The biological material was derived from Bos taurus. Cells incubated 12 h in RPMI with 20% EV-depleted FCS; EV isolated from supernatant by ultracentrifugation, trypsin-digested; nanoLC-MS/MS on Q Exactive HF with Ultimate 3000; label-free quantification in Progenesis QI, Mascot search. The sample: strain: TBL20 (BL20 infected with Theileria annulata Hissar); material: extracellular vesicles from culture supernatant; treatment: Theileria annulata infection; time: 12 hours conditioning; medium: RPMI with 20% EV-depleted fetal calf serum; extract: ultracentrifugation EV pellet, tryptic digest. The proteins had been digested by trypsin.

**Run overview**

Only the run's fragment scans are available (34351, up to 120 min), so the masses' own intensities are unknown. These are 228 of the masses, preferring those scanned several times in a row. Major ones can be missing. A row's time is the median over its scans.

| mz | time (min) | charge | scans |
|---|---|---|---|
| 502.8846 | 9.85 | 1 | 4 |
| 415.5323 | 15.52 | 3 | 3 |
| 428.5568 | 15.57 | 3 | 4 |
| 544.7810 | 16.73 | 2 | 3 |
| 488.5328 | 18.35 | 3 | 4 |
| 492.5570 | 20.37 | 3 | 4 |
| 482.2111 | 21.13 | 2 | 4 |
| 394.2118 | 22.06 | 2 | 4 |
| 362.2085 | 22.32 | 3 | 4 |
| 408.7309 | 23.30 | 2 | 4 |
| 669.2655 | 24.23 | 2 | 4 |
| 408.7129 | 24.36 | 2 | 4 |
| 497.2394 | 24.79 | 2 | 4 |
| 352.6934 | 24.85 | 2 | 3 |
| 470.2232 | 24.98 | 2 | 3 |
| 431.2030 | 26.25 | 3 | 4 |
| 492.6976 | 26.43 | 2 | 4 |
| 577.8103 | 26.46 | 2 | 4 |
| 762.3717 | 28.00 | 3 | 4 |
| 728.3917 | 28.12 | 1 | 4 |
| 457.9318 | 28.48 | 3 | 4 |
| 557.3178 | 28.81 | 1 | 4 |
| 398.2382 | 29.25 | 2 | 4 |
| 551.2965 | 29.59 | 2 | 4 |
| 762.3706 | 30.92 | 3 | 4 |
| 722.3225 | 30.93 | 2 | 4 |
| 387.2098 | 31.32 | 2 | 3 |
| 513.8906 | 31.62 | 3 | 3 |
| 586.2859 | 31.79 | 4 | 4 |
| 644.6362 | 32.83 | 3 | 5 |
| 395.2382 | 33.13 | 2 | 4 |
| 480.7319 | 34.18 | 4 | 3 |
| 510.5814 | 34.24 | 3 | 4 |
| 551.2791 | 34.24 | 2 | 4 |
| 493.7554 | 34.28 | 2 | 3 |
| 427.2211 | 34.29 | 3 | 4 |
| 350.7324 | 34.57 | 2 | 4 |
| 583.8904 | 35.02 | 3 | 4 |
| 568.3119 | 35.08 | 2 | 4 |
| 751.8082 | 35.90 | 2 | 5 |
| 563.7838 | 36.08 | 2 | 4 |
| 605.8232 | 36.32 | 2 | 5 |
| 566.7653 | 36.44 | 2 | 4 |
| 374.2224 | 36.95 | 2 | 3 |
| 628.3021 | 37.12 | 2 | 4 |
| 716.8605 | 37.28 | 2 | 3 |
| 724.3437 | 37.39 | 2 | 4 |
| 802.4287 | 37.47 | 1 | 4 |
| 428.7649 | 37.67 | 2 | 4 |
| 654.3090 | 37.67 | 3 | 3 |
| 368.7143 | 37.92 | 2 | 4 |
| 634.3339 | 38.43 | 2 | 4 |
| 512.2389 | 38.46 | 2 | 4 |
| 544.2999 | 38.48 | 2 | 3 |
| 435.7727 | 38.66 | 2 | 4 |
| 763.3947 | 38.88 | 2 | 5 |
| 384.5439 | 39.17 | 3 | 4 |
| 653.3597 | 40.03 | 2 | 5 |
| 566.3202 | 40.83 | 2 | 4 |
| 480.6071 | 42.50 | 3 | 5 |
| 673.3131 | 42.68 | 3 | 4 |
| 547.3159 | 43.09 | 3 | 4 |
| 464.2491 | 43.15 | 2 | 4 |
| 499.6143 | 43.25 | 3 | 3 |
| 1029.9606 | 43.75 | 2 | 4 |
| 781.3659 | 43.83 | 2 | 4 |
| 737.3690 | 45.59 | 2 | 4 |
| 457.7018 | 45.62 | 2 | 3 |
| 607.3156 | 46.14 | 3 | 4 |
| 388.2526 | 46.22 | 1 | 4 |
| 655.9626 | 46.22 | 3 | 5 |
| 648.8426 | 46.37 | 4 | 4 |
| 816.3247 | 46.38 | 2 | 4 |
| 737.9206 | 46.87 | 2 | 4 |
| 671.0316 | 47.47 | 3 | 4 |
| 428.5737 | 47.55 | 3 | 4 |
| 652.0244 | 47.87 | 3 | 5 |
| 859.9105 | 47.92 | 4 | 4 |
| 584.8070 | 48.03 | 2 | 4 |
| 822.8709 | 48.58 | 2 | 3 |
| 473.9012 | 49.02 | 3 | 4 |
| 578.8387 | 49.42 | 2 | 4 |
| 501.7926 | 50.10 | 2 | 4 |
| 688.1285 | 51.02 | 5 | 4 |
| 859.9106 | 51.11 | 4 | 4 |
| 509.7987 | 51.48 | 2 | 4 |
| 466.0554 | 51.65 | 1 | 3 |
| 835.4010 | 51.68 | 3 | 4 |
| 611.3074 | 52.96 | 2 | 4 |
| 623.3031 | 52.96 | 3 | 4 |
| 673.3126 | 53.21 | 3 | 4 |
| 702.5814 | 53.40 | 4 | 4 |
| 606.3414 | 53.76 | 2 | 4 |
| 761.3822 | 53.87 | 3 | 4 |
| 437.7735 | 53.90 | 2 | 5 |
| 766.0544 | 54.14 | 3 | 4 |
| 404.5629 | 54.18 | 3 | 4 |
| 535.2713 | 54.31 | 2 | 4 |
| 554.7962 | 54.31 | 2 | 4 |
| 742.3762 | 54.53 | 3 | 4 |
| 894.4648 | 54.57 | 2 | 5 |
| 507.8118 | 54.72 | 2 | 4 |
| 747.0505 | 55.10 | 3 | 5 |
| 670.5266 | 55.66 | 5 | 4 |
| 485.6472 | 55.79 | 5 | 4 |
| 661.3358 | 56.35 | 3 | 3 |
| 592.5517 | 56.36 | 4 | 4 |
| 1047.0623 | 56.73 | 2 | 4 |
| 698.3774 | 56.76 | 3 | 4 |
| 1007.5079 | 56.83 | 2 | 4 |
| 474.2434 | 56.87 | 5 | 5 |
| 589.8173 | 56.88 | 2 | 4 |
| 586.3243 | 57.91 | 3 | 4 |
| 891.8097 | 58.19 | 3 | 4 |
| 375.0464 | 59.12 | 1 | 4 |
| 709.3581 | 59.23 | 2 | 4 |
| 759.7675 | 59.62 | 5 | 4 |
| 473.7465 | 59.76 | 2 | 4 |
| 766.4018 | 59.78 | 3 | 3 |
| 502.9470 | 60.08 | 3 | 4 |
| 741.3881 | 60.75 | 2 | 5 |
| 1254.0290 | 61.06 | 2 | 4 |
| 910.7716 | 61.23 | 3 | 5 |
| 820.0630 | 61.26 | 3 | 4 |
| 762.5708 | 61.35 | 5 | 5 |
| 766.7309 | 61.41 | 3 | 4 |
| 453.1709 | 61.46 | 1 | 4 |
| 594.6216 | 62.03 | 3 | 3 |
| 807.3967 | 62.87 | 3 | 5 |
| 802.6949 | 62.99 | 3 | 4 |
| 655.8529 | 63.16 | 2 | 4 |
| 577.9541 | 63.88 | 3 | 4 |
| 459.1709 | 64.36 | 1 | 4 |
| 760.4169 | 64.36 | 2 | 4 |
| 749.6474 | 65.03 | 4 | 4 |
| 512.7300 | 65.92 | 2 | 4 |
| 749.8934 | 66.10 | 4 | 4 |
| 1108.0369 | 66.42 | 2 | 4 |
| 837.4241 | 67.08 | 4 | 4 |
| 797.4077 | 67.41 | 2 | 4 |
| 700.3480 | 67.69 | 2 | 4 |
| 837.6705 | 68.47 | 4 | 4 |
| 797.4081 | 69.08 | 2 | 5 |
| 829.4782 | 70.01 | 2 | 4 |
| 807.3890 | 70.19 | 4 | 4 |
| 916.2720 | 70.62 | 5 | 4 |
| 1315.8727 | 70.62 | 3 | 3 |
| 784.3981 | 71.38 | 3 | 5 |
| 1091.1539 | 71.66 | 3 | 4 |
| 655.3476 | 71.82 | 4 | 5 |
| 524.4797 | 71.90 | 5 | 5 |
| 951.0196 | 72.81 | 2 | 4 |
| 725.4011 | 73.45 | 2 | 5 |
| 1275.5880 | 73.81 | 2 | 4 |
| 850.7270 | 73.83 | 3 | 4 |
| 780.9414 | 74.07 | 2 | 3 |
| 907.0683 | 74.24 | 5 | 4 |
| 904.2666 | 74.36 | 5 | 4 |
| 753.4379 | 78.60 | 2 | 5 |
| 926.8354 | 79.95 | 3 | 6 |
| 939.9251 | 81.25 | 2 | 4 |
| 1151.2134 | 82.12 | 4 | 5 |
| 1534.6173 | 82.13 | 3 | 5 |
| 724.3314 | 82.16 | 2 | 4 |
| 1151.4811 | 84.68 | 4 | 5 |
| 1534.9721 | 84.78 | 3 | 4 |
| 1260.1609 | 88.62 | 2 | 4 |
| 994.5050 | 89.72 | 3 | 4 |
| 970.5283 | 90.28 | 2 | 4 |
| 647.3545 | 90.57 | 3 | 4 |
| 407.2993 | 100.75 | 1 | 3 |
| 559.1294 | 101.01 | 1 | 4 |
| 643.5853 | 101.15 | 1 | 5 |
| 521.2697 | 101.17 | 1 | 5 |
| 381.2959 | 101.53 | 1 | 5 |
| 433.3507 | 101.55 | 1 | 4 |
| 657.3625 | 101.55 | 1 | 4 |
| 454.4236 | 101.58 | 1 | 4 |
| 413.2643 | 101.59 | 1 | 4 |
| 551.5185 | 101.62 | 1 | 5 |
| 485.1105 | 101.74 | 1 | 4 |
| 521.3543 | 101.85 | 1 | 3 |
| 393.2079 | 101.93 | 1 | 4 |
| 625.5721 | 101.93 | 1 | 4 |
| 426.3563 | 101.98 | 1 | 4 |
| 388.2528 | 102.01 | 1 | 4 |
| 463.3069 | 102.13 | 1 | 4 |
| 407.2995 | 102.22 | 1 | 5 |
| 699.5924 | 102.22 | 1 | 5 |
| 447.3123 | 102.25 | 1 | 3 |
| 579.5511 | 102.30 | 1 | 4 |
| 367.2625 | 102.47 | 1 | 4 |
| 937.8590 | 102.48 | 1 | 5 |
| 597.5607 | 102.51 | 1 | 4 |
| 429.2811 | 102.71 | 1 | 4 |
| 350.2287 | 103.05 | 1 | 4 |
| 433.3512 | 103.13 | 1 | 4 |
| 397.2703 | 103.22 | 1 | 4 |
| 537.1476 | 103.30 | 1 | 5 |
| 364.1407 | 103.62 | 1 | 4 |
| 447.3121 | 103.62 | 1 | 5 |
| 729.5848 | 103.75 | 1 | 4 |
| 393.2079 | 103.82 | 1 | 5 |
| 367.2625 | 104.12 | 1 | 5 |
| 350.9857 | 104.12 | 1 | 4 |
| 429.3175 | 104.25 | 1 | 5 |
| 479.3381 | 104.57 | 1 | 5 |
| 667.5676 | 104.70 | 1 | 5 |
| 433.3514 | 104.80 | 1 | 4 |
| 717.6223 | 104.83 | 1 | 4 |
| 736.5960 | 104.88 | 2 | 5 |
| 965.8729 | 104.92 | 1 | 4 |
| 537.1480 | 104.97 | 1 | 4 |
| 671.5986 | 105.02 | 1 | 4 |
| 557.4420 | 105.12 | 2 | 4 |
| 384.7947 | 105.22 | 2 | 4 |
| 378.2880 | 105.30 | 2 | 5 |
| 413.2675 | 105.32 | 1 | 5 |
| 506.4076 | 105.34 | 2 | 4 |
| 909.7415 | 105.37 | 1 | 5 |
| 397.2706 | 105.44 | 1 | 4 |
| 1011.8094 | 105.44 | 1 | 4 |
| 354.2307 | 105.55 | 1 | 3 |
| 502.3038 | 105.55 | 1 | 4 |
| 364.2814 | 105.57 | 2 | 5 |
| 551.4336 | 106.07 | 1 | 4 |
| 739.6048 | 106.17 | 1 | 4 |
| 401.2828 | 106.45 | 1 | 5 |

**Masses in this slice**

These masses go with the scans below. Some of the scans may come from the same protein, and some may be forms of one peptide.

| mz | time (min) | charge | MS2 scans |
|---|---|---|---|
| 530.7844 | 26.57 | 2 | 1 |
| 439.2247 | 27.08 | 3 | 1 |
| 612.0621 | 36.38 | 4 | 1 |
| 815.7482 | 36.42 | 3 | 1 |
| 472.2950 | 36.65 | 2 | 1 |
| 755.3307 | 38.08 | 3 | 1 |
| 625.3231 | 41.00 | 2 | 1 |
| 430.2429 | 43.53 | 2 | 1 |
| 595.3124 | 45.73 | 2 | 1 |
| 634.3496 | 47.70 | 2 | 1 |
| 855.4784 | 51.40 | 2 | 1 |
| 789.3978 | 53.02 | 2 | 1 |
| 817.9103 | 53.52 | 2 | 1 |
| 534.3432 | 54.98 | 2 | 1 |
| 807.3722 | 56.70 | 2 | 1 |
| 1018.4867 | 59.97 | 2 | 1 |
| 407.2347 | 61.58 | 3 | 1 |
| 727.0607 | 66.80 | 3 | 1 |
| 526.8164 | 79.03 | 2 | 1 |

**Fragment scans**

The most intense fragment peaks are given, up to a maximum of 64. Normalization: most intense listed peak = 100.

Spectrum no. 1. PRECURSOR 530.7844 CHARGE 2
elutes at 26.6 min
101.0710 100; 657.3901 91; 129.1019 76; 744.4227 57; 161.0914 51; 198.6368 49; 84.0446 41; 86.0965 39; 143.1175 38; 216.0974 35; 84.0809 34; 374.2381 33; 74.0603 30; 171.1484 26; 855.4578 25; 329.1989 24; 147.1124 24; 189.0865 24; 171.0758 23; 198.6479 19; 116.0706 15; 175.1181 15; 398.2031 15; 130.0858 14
Top candidate: TSQSPSVNIK - confident
Protein: Monocarboxylate transporter 2 (SLC16A7, Q2EF45)
Peaks accounted for: 74.0603 [a(1)], 84.0446 [Q-17 immonium], 84.0809 [K-17 immonium], 86.0965 [L/I immonium], 101.0710 [Q immonium], 129.1019 [y(1)-18], 130.0858 [y(1)-17], 147.1124 [y(1)], 161.0914 [a(2)], 171.0758 [b(2)-18], 189.0865 [b(2)], 216.0974 [int. SQ], 329.1989 [y(6)^2], 374.2381 [y(3)], 398.2031 [int. PSVN], 657.3901 [y(6)], 744.4227 [y(7)], 855.4578 [y(8)-17]

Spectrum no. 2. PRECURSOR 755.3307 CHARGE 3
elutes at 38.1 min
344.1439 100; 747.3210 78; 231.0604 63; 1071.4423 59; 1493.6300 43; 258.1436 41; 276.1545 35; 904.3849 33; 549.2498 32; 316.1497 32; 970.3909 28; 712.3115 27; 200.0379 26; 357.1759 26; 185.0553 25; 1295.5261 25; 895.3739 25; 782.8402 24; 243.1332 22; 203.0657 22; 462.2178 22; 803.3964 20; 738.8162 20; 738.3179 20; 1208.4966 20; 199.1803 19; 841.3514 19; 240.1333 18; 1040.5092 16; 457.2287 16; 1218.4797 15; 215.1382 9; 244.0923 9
Top candidate: DDIIENAPTSHTEEYSGEEK - confident
Protein: Protein arginine N-methyltransferase 5 (PRMT5, A7YW45)
Peaks accounted for: 203.0657 [a(2)], 215.1382 [int. IE-28], 231.0604 [b(2)], 243.1332 [int. IE], 244.0923 [int. EN], 258.1436 [y(2)-18], 276.1545 [y(2)], 316.1497 [a(3)], 344.1439 [b(3)], 357.1759 [int. IEN], 457.2287 [b(4)], 462.2178 [y(4)], 549.2498 [y(5)], 712.3115 [y(6)], 738.3179 [y(13)-18^2], 738.8162 [y(13)-18^2 iso1], 747.3210 [y(13)^2], 782.8402 [y(14)^2], 841.3514 [y(7)], 895.3739 [y(16)-18^2], 904.3849 [y(16)^2], 970.3909 [y(8)], 1071.4423 [y(9)], 1208.4966 [y(10)], 1295.5261 [y(11)], 1493.6300 [y(13)]

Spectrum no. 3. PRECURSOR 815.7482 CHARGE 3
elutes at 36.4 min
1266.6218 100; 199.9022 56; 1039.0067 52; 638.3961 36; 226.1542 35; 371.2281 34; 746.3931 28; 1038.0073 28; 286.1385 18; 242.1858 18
Top candidate: LKEPMEPEPKPEGSEEPAVPVR - fairly confident
Protein: Anion exchange protein (SLC4A1, Q9XSW5)
Peaks accounted for: 226.1542 [int. PK], 242.1858 [b(2)], 371.2281 [b(3)], 638.3961 [y(6)], 746.3931 [y(14)^2], 1038.0073 [b(19)^2], 1266.6218 [y(12)]

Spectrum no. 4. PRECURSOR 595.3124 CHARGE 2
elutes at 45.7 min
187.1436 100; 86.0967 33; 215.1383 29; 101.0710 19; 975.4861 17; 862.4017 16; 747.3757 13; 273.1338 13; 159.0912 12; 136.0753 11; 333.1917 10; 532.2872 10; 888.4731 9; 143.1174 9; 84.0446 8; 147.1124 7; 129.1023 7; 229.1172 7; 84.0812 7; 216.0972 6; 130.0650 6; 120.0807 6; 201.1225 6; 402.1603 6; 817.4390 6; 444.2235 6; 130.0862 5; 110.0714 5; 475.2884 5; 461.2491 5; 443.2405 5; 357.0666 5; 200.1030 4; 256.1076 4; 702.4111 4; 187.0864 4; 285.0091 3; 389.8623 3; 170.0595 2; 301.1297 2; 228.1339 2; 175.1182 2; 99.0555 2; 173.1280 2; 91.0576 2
Top candidate: TLLDSQAQWK - confident
Protein: Intercellular adhesion molecule N-terminal domain-containing protein (LOC132342121, A0A3Q1M563)
Peaks accounted for: 84.0446 [Q-17 immonium], 84.0812 [K-17 immonium], 86.0967 [L/I immonium], 101.0710 [Q immonium], 129.1023 [y(1)-18], 130.0862 [y(1)-17], 147.1124 [y(1)], 159.0912 [W immonium], 187.1436 [a(2)], 200.1030 [int. QA], 201.1225 [int. LD-28], 215.1383 [b(2)], 216.0972 [int. SQ], 229.1172 [int. LD], 333.1917 [y(2)], 402.1603 [int. DSQA], 443.2405 [y(3)-18], 444.2235 [y(3)-17], 461.2491 [y(3)], 532.2872 [y(4)], 747.3757 [y(6)], 862.4017 [y(7)], 975.4861 [y(8)]

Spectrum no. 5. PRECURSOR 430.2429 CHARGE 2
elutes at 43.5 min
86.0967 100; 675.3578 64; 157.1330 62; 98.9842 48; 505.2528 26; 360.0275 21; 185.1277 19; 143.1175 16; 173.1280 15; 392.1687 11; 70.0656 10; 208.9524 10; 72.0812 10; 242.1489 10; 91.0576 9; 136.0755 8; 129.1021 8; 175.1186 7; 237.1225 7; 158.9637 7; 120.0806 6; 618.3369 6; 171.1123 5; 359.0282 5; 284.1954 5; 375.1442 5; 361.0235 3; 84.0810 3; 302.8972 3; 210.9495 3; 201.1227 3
Top candidate: ALGLLC(+57.02)GR - confident
Protein: NPC intracellular cholesterol transporter 1 (NPC1, A0A3Q1NDF8)
Peaks accounted for: 86.0967 [L/I immonium], 143.1175 [int. LG-28], 157.1330 [a(2)], 171.1123 [int. LG], 175.1186 [y(1)], 185.1277 [b(2)], 242.1489 [b(3)], 284.1954 [int. LGL], 375.1442 [y(3)-17], 392.1687 [y(3)], 505.2528 [y(4)], 618.3369 [y(5)], 675.3578 [y(6)]

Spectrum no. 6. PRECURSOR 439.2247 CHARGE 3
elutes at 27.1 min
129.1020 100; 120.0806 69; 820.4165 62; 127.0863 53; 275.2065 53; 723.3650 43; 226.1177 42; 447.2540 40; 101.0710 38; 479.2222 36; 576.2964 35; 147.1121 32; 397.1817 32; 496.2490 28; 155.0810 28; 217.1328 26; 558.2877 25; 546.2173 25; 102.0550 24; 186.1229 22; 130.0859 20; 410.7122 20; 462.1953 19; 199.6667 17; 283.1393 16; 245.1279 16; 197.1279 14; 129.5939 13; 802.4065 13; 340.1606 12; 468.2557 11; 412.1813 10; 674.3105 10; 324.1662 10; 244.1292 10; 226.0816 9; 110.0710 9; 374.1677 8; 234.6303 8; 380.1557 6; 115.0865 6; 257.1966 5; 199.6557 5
Top candidate: GPQNVPFEGDKK - confident
Protein: 6-phosphogluconate dehydrogenase, decarboxylating (PGD, A0A3S5ZPM3)
Peaks accounted for: 101.0710 [Q immonium], 102.0550 [E immonium], 120.0806 [F immonium], 127.0863 [a(2)], 129.1020 [y(1)-18], 129.5939 [y(2)-17^2], 130.0859 [y(1)-17], 147.1121 [y(1)], 155.0810 [b(2)], 197.1279 [int. VP], 217.1328 [int. PF-28], 226.1177 [int. PQ], 244.1292 [int. DK], 245.1279 [int. PF], 257.1966 [y(2)-18], 275.2065 [y(2)], 283.1393 [b(3)], 340.1606 [int. PQN], 374.1677 [int. PFE], 380.1557 [b(4)-17], 397.1817 [b(4)], 410.7122 [y(7)^2], 447.2540 [y(4)], 468.2557 [a(5)], 479.2222 [b(5)-17], 496.2490 [b(5)], 546.2173 [int. PFEGD], 558.2877 [y(5)-18], 576.2964 [y(5)], 674.3105 [int. PFEGDK], 723.3650 [y(6)], 802.4065 [y(7)-18], 820.4165 [y(7)]

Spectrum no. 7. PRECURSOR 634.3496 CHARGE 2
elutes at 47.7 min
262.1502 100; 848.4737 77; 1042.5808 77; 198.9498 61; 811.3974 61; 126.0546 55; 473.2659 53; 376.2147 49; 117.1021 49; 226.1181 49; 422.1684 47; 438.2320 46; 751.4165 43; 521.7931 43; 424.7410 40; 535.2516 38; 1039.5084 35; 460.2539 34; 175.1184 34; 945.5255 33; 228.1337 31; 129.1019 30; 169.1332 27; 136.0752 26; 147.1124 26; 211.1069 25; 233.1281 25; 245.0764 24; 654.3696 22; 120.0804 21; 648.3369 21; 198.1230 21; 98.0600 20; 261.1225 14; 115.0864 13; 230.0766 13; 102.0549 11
Top candidate: PQPPPPPVPWR - confident
Protein: NPC intracellular cholesterol transporter 1 (NPC1, A0A3Q1NDF8)
Peaks accounted for: 175.1184 [y(1)], 198.1230 [a(2)], 226.1181 [b(2)], 376.2147 [y(6)^2], 424.7410 [y(7)^2], 473.2659 [y(8)^2], 521.7931 [y(9)^2], 654.3696 [y(5)], 751.4165 [y(6)], 848.4737 [y(7)], 945.5255 [y(8)], 1042.5808 [y(9)]

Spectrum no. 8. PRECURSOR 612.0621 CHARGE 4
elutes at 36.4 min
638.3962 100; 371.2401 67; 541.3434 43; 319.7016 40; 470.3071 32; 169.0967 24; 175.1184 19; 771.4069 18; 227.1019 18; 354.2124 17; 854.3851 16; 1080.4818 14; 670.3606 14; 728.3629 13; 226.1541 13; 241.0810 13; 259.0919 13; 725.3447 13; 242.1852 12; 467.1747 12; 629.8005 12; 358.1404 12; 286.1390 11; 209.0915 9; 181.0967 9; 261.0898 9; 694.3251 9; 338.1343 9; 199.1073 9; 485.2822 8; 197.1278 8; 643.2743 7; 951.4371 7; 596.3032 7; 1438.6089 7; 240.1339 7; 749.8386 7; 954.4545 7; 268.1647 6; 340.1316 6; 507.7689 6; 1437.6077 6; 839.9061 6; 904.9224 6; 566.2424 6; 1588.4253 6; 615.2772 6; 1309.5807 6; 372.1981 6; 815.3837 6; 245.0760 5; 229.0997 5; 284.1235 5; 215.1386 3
Top candidate: LKEPMEPEPKPEGSEEPAVPVR - fairly confident
Protein: Anion exchange protein (SLC4A1, Q9XSW5)
Peaks accounted for: 169.0967 [int. PA], 175.1184 [y(1)], 197.1278 [int. VP], 199.1073 [int. EP-28], 209.0915 [int. EP-18], 226.1541 [int. PK], 227.1019 [int. EP], 229.0997 [int. PM], 241.0810 [int. EE-18], 242.1852 [b(2)], 259.0919 [int. EE], 261.0898 [int. ME], 268.1647 [int. PAV], 284.1235 [int. PEG], 319.7016 [y(6)^2], 340.1316 [int. EPM-18], 354.2124 [y(3)-17], 358.1404 [int. EPM], 371.2401 [y(3)], 470.3071 [y(4)], 541.3434 [y(5)], 596.3032 [int. PKPEGS], 638.3962 [y(6)], 728.3629 [b(6)], 839.9061 [b(15)^2], 954.4545 [b(8)]

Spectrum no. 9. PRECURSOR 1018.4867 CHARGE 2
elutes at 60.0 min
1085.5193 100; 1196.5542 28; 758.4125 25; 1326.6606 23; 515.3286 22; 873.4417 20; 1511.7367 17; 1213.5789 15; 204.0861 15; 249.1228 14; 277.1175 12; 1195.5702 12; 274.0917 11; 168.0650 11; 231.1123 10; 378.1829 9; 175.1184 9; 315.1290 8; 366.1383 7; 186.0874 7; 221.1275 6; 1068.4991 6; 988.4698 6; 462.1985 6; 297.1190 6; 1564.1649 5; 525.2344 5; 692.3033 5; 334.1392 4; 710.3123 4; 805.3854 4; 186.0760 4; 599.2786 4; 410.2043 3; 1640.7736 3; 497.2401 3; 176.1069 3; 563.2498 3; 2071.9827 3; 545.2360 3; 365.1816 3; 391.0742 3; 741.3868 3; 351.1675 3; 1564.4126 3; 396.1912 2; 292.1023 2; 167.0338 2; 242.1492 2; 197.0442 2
Top candidate: FTFEGQIQPDDQDNLLR - confident
Protein: Anion exchange protein (SLC4A1, Q9XSW5)
Peaks accounted for: 175.1184 [y(1)], 186.0874 [int. GQ], 221.1275 [a(2)], 231.1123 [b(2)-18], 242.1492 [int. QI], 249.1228 [b(2)], 277.1175 [int. FE], 297.1190 [int. EGQ-18], 315.1290 [int. EGQ], 334.1392 [int. FEG], 378.1829 [b(3)-18], 396.1912 [b(3)], 462.1985 [int. FEGQ], 497.2401 [a(4)], 515.3286 [y(4)], 525.2344 [b(4)], 692.3033 [b(6)-18], 710.3123 [b(6)], 741.3868 [y(6)-17], 758.4125 [y(6)], 805.3854 [b(7)-18], 873.4417 [y(7)], 988.4698 [y(8)], 1068.4991 [y(9)-17], 1085.5193 [y(9)], 1195.5702 [y(10)-18], 1196.5542 [y(10)-17], 1213.5789 [y(10)], 1326.6606 [y(11)], 1511.7367 [y(13)], 1640.7736 [y(14)]

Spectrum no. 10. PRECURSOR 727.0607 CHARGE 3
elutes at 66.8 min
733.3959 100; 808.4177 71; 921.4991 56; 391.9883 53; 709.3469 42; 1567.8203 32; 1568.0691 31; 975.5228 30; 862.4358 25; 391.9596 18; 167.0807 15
Top candidate: TLHVEEVIPSVIEPSFGLGR - fairly confident
Protein: Glycine--tRNA ligase (GARS1, A5D7A2)
Peaks accounted for: 709.3469 [b(6)], 733.3959 [y(7)], 808.4177 [b(7)], 862.4358 [y(8)], 921.4991 [b(8)], 975.5228 [y(9)]

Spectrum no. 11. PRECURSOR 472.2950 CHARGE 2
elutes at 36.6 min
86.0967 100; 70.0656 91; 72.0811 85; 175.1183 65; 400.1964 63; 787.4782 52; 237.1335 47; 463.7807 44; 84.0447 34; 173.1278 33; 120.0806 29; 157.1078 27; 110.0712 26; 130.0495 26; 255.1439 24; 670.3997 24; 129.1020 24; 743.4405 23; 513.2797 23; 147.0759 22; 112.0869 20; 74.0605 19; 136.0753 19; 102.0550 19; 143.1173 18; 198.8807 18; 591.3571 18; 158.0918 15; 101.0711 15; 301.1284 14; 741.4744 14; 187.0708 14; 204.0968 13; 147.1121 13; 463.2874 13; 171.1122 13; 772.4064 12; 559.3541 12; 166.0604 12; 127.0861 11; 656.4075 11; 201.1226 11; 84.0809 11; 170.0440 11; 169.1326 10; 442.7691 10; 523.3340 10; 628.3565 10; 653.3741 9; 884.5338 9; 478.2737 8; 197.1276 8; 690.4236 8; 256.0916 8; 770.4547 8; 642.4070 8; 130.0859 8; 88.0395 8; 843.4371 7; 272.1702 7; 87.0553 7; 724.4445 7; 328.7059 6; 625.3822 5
Top candidate: RPVLGFVR - confident
Protein: Anion exchange protein (SLC4A1, Q9XSW5)
Peaks accounted for: 70.0656 [P immonium], 72.0811 [V immonium], 86.0967 [L/I immonium], 112.0869 [R-17 immonium], 120.0806 [F immonium], 143.1173 [int. LG-28], 157.1078 [y(1)-18], 158.0918 [y(1)-17], 169.1326 [int. PV-28], 171.1122 [int. LG], 175.1183 [y(1)], 197.1276 [int. PV], 237.1335 [b(2)-17], 463.2874 [precursor-18^2], 463.7807 [precursor-17^2], 478.2737 [y(4)], 523.3340 [b(5)], 591.3571 [y(5)], 642.4070 [a(6)], 653.3741 [b(6)-17], 670.3997 [b(6)], 690.4236 [y(6)], 770.4547 [y(7)-17], 787.4782 [y(7)]

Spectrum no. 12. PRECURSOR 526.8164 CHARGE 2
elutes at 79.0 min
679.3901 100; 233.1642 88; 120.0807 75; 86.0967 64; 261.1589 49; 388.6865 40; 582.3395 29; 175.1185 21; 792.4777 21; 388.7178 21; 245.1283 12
Top candidate: FLLPFIFR - confident
Protein: Anion exchange protein (SLC4A1, Q9XSW5)
Peaks accounted for: 86.0967 [L/I immonium], 120.0807 [F immonium], 175.1185 [y(1)], 233.1642 [a(2)], 245.1283 [int. PF], 261.1589 [b(2)], 582.3395 [y(4)], 679.3901 [y(5)], 792.4777 [y(6)]

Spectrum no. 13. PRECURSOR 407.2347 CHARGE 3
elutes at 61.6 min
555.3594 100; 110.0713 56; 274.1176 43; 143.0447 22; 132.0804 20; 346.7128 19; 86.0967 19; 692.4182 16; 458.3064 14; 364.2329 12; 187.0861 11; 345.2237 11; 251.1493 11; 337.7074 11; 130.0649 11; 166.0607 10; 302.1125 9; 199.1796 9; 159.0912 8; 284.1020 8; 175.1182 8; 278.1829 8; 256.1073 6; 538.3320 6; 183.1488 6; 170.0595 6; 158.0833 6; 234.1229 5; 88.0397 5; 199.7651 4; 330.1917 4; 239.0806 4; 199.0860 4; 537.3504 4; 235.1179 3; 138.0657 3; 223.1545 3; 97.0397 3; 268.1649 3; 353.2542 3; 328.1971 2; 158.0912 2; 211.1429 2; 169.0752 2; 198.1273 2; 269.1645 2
Top candidate: DWLIHPLGIR - confident
Protein: Anion exchange protein (SLC4A1, Q9XSW5)
Peaks accounted for: 86.0967 [L/I immonium], 88.0397 [a(1)], 110.0713 [H immonium], 158.0912 [y(1)-17], 159.0912 [W immonium], 175.1182 [y(1)], 183.1488 [int. PL-28], 211.1429 [int. PL], 223.1545 [int. IH-28], 235.1179 [int. HP], 251.1493 [int. IH], 268.1649 [int. PLG], 274.1176 [a(2)], 278.1829 [y(5)^2], 284.1020 [b(2)-18], 302.1125 [b(2)], 328.1971 [y(3)-17], 345.2237 [y(3)], 346.7128 [y(6)^2], 364.2329 [int. LIH], 458.3064 [y(4)], 538.3320 [y(5)-17], 555.3594 [y(5)], 692.4182 [y(6)]

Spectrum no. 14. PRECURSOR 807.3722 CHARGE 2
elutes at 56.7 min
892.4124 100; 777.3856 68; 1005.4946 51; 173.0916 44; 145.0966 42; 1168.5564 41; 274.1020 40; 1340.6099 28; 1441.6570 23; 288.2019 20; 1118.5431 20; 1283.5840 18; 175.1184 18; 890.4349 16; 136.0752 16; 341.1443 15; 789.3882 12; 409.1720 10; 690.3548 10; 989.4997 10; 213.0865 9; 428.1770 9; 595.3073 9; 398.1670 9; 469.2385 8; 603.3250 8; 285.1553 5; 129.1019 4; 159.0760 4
Top candidate: TATGDYIDSSWELR - confident
Protein: Fermitin family homolog 3 (FERMT3, Q32LP0)
Peaks accounted for: 136.0752 [Y immonium], 145.0966 [a(2)], 159.0760 [int. TG], 173.0916 [b(2)], 175.1184 [y(1)], 274.1020 [int. TGD], 288.2019 [y(2)], 428.1770 [b(5)-18], 603.3250 [y(4)], 690.3548 [y(5)], 777.3856 [y(6)], 892.4124 [y(7)], 1005.4946 [y(8)], 1168.5564 [y(9)], 1283.5840 [y(10)], 1340.6099 [y(11)], 1441.6570 [y(12)]

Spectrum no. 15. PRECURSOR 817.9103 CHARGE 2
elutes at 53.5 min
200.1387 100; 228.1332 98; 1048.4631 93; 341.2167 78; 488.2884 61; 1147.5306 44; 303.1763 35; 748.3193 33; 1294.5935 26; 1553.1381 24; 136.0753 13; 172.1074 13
Top candidate: (+57.02)-GILFVGSGVSGGEDGAR - tentative
Protein: 6-phosphogluconate dehydrogenase, decarboxylating (PGD, A0A3S5ZPM3), if the peptide is right
Peaks accounted for: 200.1387 [a(2)], 228.1332 [b(2)], 303.1763 [y(3)], 341.2167 [b(3)], 488.2884 [b(4)], 748.3193 [y(8)], 1048.4631 [y(12)], 1147.5306 [y(13)], 1294.5935 [y(14)]

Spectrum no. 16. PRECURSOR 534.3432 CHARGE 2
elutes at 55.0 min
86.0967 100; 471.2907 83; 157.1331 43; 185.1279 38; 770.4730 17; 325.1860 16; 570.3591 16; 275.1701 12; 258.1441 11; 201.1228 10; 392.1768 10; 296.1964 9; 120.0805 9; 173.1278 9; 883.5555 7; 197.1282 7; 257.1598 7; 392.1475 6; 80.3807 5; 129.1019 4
Top candidate: ALLSLVPVQK - confident
Protein: Anion exchange protein (SLC4A1, Q9XSW5)
Peaks accounted for: 86.0967 [L/I immonium], 129.1019 [y(1)-18], 157.1331 [a(2)], 173.1278 [int. LS-28], 185.1279 [b(2)], 197.1282 [int. VP], 201.1228 [int. LS], 257.1598 [y(2)-18], 258.1441 [y(2)-17], 275.1701 [y(2)], 296.1964 [int. VPV], 325.1860 [int. PVQ], 471.2907 [y(4)], 570.3591 [y(5)], 770.4730 [y(7)], 883.5555 [y(8)]

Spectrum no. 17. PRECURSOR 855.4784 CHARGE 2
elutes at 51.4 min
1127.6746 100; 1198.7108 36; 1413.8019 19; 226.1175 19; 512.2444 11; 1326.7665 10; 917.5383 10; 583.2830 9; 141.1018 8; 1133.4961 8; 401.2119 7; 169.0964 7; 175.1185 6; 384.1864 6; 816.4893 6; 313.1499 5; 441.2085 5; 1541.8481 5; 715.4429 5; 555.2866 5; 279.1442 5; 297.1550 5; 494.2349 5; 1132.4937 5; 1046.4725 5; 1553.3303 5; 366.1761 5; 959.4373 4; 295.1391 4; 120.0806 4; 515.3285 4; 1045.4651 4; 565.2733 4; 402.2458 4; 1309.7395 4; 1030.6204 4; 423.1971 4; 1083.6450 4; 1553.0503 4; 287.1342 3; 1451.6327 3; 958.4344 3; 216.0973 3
Top candidate: APQVDVDKAVAELKAR - tentative
Protein: Glycine--tRNA ligase (GARS1, A5D7A2), if the peptide is right
Peaks accounted for: 141.1018 [a(2)], 169.0964 [b(2)], 175.1185 [y(1)], 279.1442 [b(3)-18], 297.1550 [b(3)], 1413.8019 [y(13)], 1541.8481 [y(14)]

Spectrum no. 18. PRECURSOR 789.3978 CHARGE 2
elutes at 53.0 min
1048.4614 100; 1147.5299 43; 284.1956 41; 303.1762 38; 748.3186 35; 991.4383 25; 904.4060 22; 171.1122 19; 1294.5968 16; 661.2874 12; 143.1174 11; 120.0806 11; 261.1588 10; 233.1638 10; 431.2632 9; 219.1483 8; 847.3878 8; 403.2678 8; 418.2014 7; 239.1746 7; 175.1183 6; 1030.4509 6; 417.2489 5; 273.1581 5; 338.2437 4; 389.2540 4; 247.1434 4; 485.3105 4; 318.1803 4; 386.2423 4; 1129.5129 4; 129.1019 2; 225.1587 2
Top candidate: GILFVGSGVSGGEDGAR - confident
Protein: 6-phosphogluconate dehydrogenase, decarboxylating (PGD, A0A3S5ZPM3)
Peaks accounted for: 120.0806 [F immonium], 143.1174 [a(2)], 171.1122 [b(2)], 175.1183 [y(1)], 219.1483 [int. FV-28], 233.1638 [int. LF-28], 247.1434 [int. FV], 261.1588 [int. LF], 284.1956 [b(3)], 303.1762 [y(3)], 403.2678 [a(4)], 417.2489 [int. LFVG], 418.2014 [y(4)], 431.2632 [b(4)], 661.2874 [y(7)], 748.3186 [y(8)], 847.3878 [y(9)], 904.4060 [y(10)], 991.4383 [y(11)], 1030.4509 [y(12)-18], 1048.4614 [y(12)], 1129.5129 [y(13)-18], 1147.5299 [y(13)], 1294.5968 [y(14)]

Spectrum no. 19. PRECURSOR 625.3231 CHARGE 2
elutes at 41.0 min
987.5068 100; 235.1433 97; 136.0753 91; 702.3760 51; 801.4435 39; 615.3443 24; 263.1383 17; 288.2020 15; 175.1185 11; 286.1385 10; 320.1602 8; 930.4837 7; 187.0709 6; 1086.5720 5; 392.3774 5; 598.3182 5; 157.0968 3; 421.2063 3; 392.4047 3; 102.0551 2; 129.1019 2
Top candidate: YVGEVSPTELR - confident
Protein: Solute carrier family 2, facilitated glucose transporter member 1 (SLC2A1, P27674)
Peaks accounted for: 102.0551 [E immonium], 129.1019 [int. VG-28], 136.0753 [Y immonium], 157.0968 [int. VG], 175.1185 [y(1)], 187.0709 [int. GE], 235.1433 [a(2)], 263.1383 [b(2)], 286.1385 [int. VGE], 288.2020 [y(2)], 320.1602 [b(3)], 598.3182 [y(5)-17], 615.3443 [y(5)], 702.3760 [y(6)], 801.4435 [y(7)], 930.4837 [y(8)], 987.5068 [y(9)], 1086.5720 [y(10)]

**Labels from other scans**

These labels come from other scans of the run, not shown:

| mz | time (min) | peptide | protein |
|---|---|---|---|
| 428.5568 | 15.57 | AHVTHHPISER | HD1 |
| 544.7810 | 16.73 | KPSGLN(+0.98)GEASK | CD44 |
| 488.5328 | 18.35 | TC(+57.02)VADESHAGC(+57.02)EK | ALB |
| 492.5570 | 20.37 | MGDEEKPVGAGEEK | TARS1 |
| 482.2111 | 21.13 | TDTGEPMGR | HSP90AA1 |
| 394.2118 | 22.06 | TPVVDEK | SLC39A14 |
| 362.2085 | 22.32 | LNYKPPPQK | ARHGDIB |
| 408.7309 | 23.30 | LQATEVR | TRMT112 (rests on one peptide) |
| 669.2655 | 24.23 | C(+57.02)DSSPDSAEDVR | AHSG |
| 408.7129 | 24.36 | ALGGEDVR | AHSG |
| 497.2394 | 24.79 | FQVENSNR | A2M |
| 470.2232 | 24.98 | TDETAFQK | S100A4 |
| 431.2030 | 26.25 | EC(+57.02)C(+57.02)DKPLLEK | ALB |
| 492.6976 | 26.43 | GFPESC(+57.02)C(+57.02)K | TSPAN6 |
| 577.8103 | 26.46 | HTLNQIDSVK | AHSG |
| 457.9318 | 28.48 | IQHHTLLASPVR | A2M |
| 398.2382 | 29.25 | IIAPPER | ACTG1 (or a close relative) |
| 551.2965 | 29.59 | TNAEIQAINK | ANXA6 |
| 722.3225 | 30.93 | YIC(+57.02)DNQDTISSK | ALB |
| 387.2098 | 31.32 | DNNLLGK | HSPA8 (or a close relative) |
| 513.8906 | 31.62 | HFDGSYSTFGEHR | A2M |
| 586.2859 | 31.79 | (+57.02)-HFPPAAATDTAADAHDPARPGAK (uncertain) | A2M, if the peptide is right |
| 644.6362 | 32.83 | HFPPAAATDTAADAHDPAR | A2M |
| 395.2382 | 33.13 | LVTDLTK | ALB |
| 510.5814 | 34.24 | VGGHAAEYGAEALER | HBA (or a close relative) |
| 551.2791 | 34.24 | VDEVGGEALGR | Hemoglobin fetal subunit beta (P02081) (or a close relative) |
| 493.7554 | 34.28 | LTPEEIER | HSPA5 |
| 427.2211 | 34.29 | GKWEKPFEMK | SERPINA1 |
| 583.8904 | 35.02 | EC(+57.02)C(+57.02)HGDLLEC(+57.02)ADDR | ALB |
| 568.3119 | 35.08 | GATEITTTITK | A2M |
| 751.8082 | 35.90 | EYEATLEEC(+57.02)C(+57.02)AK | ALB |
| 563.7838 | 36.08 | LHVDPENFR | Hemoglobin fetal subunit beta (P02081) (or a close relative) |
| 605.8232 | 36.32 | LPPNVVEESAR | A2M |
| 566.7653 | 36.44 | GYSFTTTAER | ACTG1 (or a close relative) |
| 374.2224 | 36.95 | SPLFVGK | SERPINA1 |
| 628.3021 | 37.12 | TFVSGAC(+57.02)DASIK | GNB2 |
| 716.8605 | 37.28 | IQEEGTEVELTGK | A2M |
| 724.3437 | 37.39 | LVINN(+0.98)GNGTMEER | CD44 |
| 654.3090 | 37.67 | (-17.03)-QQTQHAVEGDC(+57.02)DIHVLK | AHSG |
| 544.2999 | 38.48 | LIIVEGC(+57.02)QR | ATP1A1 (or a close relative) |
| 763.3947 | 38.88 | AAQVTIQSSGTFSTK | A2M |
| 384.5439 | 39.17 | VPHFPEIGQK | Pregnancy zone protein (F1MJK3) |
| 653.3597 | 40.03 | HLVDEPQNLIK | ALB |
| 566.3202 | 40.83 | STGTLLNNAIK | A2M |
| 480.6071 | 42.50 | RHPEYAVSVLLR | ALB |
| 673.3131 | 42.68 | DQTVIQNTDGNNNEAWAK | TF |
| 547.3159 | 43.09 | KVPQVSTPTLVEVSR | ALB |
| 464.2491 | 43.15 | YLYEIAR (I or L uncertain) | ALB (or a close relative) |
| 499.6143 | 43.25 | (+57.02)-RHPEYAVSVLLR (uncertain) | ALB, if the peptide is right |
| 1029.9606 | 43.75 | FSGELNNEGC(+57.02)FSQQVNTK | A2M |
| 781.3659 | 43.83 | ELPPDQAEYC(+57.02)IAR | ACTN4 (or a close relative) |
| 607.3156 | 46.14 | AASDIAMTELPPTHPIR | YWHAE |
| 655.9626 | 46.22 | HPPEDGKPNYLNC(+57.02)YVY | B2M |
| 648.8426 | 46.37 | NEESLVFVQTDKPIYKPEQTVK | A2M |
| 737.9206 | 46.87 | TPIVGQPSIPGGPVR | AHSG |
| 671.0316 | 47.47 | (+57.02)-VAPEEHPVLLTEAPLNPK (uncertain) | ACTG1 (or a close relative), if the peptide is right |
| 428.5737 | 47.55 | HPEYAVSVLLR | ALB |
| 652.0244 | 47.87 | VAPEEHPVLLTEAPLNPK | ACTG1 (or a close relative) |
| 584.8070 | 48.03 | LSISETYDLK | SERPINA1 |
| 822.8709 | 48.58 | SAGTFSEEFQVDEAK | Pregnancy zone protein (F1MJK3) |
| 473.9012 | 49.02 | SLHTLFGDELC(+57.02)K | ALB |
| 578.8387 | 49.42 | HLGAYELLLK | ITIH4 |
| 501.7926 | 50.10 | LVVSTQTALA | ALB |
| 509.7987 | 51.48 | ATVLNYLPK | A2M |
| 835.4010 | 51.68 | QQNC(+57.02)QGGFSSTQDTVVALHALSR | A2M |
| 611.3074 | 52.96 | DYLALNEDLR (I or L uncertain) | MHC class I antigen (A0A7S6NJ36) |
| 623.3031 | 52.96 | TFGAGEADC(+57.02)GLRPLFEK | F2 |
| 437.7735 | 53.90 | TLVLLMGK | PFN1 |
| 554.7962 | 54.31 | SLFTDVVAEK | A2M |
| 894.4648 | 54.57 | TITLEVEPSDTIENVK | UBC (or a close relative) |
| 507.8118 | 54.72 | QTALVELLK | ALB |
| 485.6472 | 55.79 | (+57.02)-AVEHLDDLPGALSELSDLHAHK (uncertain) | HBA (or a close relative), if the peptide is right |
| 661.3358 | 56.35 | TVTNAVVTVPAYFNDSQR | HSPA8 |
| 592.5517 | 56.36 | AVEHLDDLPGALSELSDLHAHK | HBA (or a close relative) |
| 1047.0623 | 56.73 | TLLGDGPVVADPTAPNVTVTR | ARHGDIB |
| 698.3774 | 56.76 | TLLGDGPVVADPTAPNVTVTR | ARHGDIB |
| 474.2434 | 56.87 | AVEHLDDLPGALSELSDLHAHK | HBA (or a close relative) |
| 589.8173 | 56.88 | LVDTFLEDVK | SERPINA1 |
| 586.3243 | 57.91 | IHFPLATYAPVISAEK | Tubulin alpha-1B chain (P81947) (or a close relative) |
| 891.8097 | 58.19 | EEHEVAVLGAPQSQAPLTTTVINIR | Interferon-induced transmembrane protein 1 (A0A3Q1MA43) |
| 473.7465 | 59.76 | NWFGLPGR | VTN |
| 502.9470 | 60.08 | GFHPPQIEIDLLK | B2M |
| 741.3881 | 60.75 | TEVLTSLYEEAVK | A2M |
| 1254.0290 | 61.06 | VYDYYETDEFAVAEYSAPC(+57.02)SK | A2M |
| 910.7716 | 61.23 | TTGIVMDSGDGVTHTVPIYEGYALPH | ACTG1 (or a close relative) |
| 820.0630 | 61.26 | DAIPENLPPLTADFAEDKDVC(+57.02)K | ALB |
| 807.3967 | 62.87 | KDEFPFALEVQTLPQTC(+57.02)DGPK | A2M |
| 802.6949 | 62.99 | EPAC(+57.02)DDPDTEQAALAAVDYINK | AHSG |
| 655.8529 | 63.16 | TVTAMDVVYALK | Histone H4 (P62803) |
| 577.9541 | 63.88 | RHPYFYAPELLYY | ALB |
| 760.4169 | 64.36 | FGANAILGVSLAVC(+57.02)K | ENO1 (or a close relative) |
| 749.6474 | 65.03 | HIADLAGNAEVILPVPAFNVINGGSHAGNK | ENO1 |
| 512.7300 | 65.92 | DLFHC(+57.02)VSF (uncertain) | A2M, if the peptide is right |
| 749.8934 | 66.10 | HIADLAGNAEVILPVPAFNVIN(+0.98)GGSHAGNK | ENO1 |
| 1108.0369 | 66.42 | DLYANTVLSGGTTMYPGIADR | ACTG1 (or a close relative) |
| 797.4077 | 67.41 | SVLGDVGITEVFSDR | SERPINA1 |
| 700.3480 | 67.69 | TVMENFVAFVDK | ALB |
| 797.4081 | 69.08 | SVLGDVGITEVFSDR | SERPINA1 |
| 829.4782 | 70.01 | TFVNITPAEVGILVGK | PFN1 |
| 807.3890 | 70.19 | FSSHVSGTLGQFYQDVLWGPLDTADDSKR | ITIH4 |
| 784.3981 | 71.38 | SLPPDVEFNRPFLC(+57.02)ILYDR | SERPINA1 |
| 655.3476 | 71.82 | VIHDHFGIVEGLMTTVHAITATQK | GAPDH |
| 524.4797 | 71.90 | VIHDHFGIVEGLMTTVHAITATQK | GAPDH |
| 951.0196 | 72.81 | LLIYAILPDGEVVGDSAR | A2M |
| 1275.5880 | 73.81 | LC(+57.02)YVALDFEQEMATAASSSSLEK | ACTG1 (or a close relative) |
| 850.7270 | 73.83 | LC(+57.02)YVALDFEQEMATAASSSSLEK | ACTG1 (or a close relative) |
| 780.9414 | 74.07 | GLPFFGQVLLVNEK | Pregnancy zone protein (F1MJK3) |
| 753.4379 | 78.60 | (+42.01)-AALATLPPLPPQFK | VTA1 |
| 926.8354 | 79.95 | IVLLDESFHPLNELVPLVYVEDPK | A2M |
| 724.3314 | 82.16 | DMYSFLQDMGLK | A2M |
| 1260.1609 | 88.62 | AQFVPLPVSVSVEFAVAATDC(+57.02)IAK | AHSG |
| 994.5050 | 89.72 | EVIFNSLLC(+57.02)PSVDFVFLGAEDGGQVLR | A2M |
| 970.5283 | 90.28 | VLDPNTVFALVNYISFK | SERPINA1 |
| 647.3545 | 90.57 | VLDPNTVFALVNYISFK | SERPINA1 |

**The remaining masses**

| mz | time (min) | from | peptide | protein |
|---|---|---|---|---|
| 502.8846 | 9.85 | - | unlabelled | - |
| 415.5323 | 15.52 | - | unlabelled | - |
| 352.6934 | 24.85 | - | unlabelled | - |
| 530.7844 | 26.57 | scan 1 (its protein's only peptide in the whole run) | TSQSPSVNIK | SLC16A7 (rests on one peptide) |
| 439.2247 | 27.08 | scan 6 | GPQNVPFEGDKK | PGD |
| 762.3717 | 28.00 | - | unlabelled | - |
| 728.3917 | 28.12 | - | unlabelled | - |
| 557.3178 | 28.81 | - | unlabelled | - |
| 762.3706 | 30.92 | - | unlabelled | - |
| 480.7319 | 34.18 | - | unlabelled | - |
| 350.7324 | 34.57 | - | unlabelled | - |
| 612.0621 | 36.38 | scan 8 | LKEPMEPEPKPEGSEEPAVPVR | SLC4A1 |
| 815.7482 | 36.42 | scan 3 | LKEPMEPEPKPEGSEEPAVPVR | SLC4A1 |
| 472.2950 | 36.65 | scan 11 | RPVLGFVR | SLC4A1 |
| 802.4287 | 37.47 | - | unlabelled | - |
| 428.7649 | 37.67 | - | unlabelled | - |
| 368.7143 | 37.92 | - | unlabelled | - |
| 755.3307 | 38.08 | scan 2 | DDIIENAPTSHTEEYSGEEK | PRMT5 |
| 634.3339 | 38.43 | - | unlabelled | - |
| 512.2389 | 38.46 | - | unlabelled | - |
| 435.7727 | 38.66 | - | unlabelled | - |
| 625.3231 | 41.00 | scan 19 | YVGEVSPTELR | SLC2A1 |
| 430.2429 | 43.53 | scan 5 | ALGLLC(+57.02)GR | NPC1 |
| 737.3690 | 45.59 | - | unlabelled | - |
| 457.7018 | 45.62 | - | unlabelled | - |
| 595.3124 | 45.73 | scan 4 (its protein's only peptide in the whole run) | TLLDSQAQWK | Intercellular adhesion molecule N-terminal domain-containing protein (A0A3Q1M563) (rests on one peptide) |
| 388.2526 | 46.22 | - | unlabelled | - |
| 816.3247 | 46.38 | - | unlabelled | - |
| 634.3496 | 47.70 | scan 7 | PQPPPPPVPWR | NPC1 |
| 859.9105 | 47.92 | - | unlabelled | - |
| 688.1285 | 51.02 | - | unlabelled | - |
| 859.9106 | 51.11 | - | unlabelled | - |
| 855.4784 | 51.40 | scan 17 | APQVDVDKAVAELKAR (uncertain) | GARS1, if the peptide is right |
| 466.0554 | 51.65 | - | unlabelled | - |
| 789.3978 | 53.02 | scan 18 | GILFVGSGVSGGEDGAR | PGD |
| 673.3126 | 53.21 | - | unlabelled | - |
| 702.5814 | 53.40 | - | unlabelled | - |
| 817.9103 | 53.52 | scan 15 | (+57.02)-GILFVGSGVSGGEDGAR (only a guess) | PGD, if the peptide is right |
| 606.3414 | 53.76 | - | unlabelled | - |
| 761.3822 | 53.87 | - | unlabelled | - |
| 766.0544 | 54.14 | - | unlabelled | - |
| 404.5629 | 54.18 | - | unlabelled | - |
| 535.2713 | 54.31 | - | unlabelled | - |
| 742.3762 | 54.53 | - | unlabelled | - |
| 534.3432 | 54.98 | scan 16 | ALLSLVPVQK | SLC4A1 |
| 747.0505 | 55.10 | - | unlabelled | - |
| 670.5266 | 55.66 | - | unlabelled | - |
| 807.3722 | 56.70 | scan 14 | TATGDYIDSSWELR | FERMT3 |
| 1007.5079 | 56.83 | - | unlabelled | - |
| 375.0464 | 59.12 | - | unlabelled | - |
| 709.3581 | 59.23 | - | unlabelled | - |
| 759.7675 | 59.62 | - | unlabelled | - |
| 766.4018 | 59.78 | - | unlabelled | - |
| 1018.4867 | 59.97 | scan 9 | FTFEGQIQPDDQDNLLR | SLC4A1 |
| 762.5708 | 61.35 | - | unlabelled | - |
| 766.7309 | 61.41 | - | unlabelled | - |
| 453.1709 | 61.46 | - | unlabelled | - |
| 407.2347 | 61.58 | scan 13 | DWLIHPLGIR | SLC4A1 |
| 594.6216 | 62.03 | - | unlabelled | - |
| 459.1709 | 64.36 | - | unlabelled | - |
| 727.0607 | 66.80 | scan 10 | TLHVEEVIPSVIEPSFGLGR | GARS1 |
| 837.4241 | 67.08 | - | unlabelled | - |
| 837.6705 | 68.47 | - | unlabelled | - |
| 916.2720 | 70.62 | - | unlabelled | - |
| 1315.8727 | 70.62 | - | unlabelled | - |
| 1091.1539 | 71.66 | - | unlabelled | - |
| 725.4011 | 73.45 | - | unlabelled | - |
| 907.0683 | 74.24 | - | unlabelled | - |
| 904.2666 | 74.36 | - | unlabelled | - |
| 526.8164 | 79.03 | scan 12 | FLLPFIFR | SLC4A1 |
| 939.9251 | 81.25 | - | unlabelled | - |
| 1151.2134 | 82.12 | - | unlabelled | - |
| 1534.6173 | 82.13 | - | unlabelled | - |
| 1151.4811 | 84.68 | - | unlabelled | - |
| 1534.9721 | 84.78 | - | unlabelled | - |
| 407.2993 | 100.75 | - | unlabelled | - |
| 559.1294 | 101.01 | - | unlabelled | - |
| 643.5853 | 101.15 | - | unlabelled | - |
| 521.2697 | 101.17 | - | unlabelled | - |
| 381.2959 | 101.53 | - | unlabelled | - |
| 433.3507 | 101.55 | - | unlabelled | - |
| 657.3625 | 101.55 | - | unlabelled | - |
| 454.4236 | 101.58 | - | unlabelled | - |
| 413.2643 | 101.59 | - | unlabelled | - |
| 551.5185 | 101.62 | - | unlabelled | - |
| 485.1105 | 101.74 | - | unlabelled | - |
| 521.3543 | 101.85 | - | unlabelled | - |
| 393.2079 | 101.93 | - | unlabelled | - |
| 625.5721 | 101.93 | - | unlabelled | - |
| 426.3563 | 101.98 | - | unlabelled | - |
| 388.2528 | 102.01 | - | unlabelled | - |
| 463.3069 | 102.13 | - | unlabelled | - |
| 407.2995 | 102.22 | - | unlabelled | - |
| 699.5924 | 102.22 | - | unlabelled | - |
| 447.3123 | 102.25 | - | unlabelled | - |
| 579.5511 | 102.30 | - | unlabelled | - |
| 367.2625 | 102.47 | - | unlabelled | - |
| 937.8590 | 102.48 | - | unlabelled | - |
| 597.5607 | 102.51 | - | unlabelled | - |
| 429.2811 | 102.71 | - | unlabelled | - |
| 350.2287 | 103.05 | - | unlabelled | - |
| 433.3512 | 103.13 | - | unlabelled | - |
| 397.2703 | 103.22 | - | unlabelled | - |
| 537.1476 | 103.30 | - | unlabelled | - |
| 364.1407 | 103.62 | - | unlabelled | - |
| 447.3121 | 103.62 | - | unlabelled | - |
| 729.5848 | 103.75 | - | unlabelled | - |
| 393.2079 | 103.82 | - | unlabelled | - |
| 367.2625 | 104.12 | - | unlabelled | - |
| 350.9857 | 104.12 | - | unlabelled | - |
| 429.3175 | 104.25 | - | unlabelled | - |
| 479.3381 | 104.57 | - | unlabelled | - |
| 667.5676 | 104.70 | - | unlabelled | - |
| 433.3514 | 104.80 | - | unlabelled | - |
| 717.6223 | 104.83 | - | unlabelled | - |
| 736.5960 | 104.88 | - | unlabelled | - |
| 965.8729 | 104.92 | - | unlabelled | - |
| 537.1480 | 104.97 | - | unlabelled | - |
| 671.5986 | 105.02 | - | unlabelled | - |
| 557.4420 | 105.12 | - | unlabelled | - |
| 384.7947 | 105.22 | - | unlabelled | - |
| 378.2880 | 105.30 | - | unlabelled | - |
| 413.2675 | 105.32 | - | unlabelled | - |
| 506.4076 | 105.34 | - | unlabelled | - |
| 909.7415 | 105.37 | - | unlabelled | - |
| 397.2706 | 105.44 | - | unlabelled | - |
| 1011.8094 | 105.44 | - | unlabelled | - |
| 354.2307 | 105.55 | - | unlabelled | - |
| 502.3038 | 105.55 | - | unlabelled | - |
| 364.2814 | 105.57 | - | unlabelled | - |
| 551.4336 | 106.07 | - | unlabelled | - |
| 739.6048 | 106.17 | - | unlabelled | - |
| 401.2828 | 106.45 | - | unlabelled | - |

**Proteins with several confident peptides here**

- Scans 3, 8, 9, 11, 12, 13 and 16: 6 peptides of Anion exchange protein (SLC4A1, Q9XSW5). These scans cover residues 149-165, 248-277, 345-354, 665-674 and 891-898 of its 930 residues.
- Scans 5 and 7: 2 peptides of NPC intracellular cholesterol transporter 1 (NPC1, A0A3Q1NDF8). These scans cover residues 172-179 and 251-261 of its 1291 residues.
- Scans 6 and 18: 2 peptides of 6-phosphogluconate dehydrogenase, decarboxylating (PGD, A0A3S5ZPM3). These scans cover residues 196-212 and 382-393 of its 559 residues. Scan 15 may belong here too.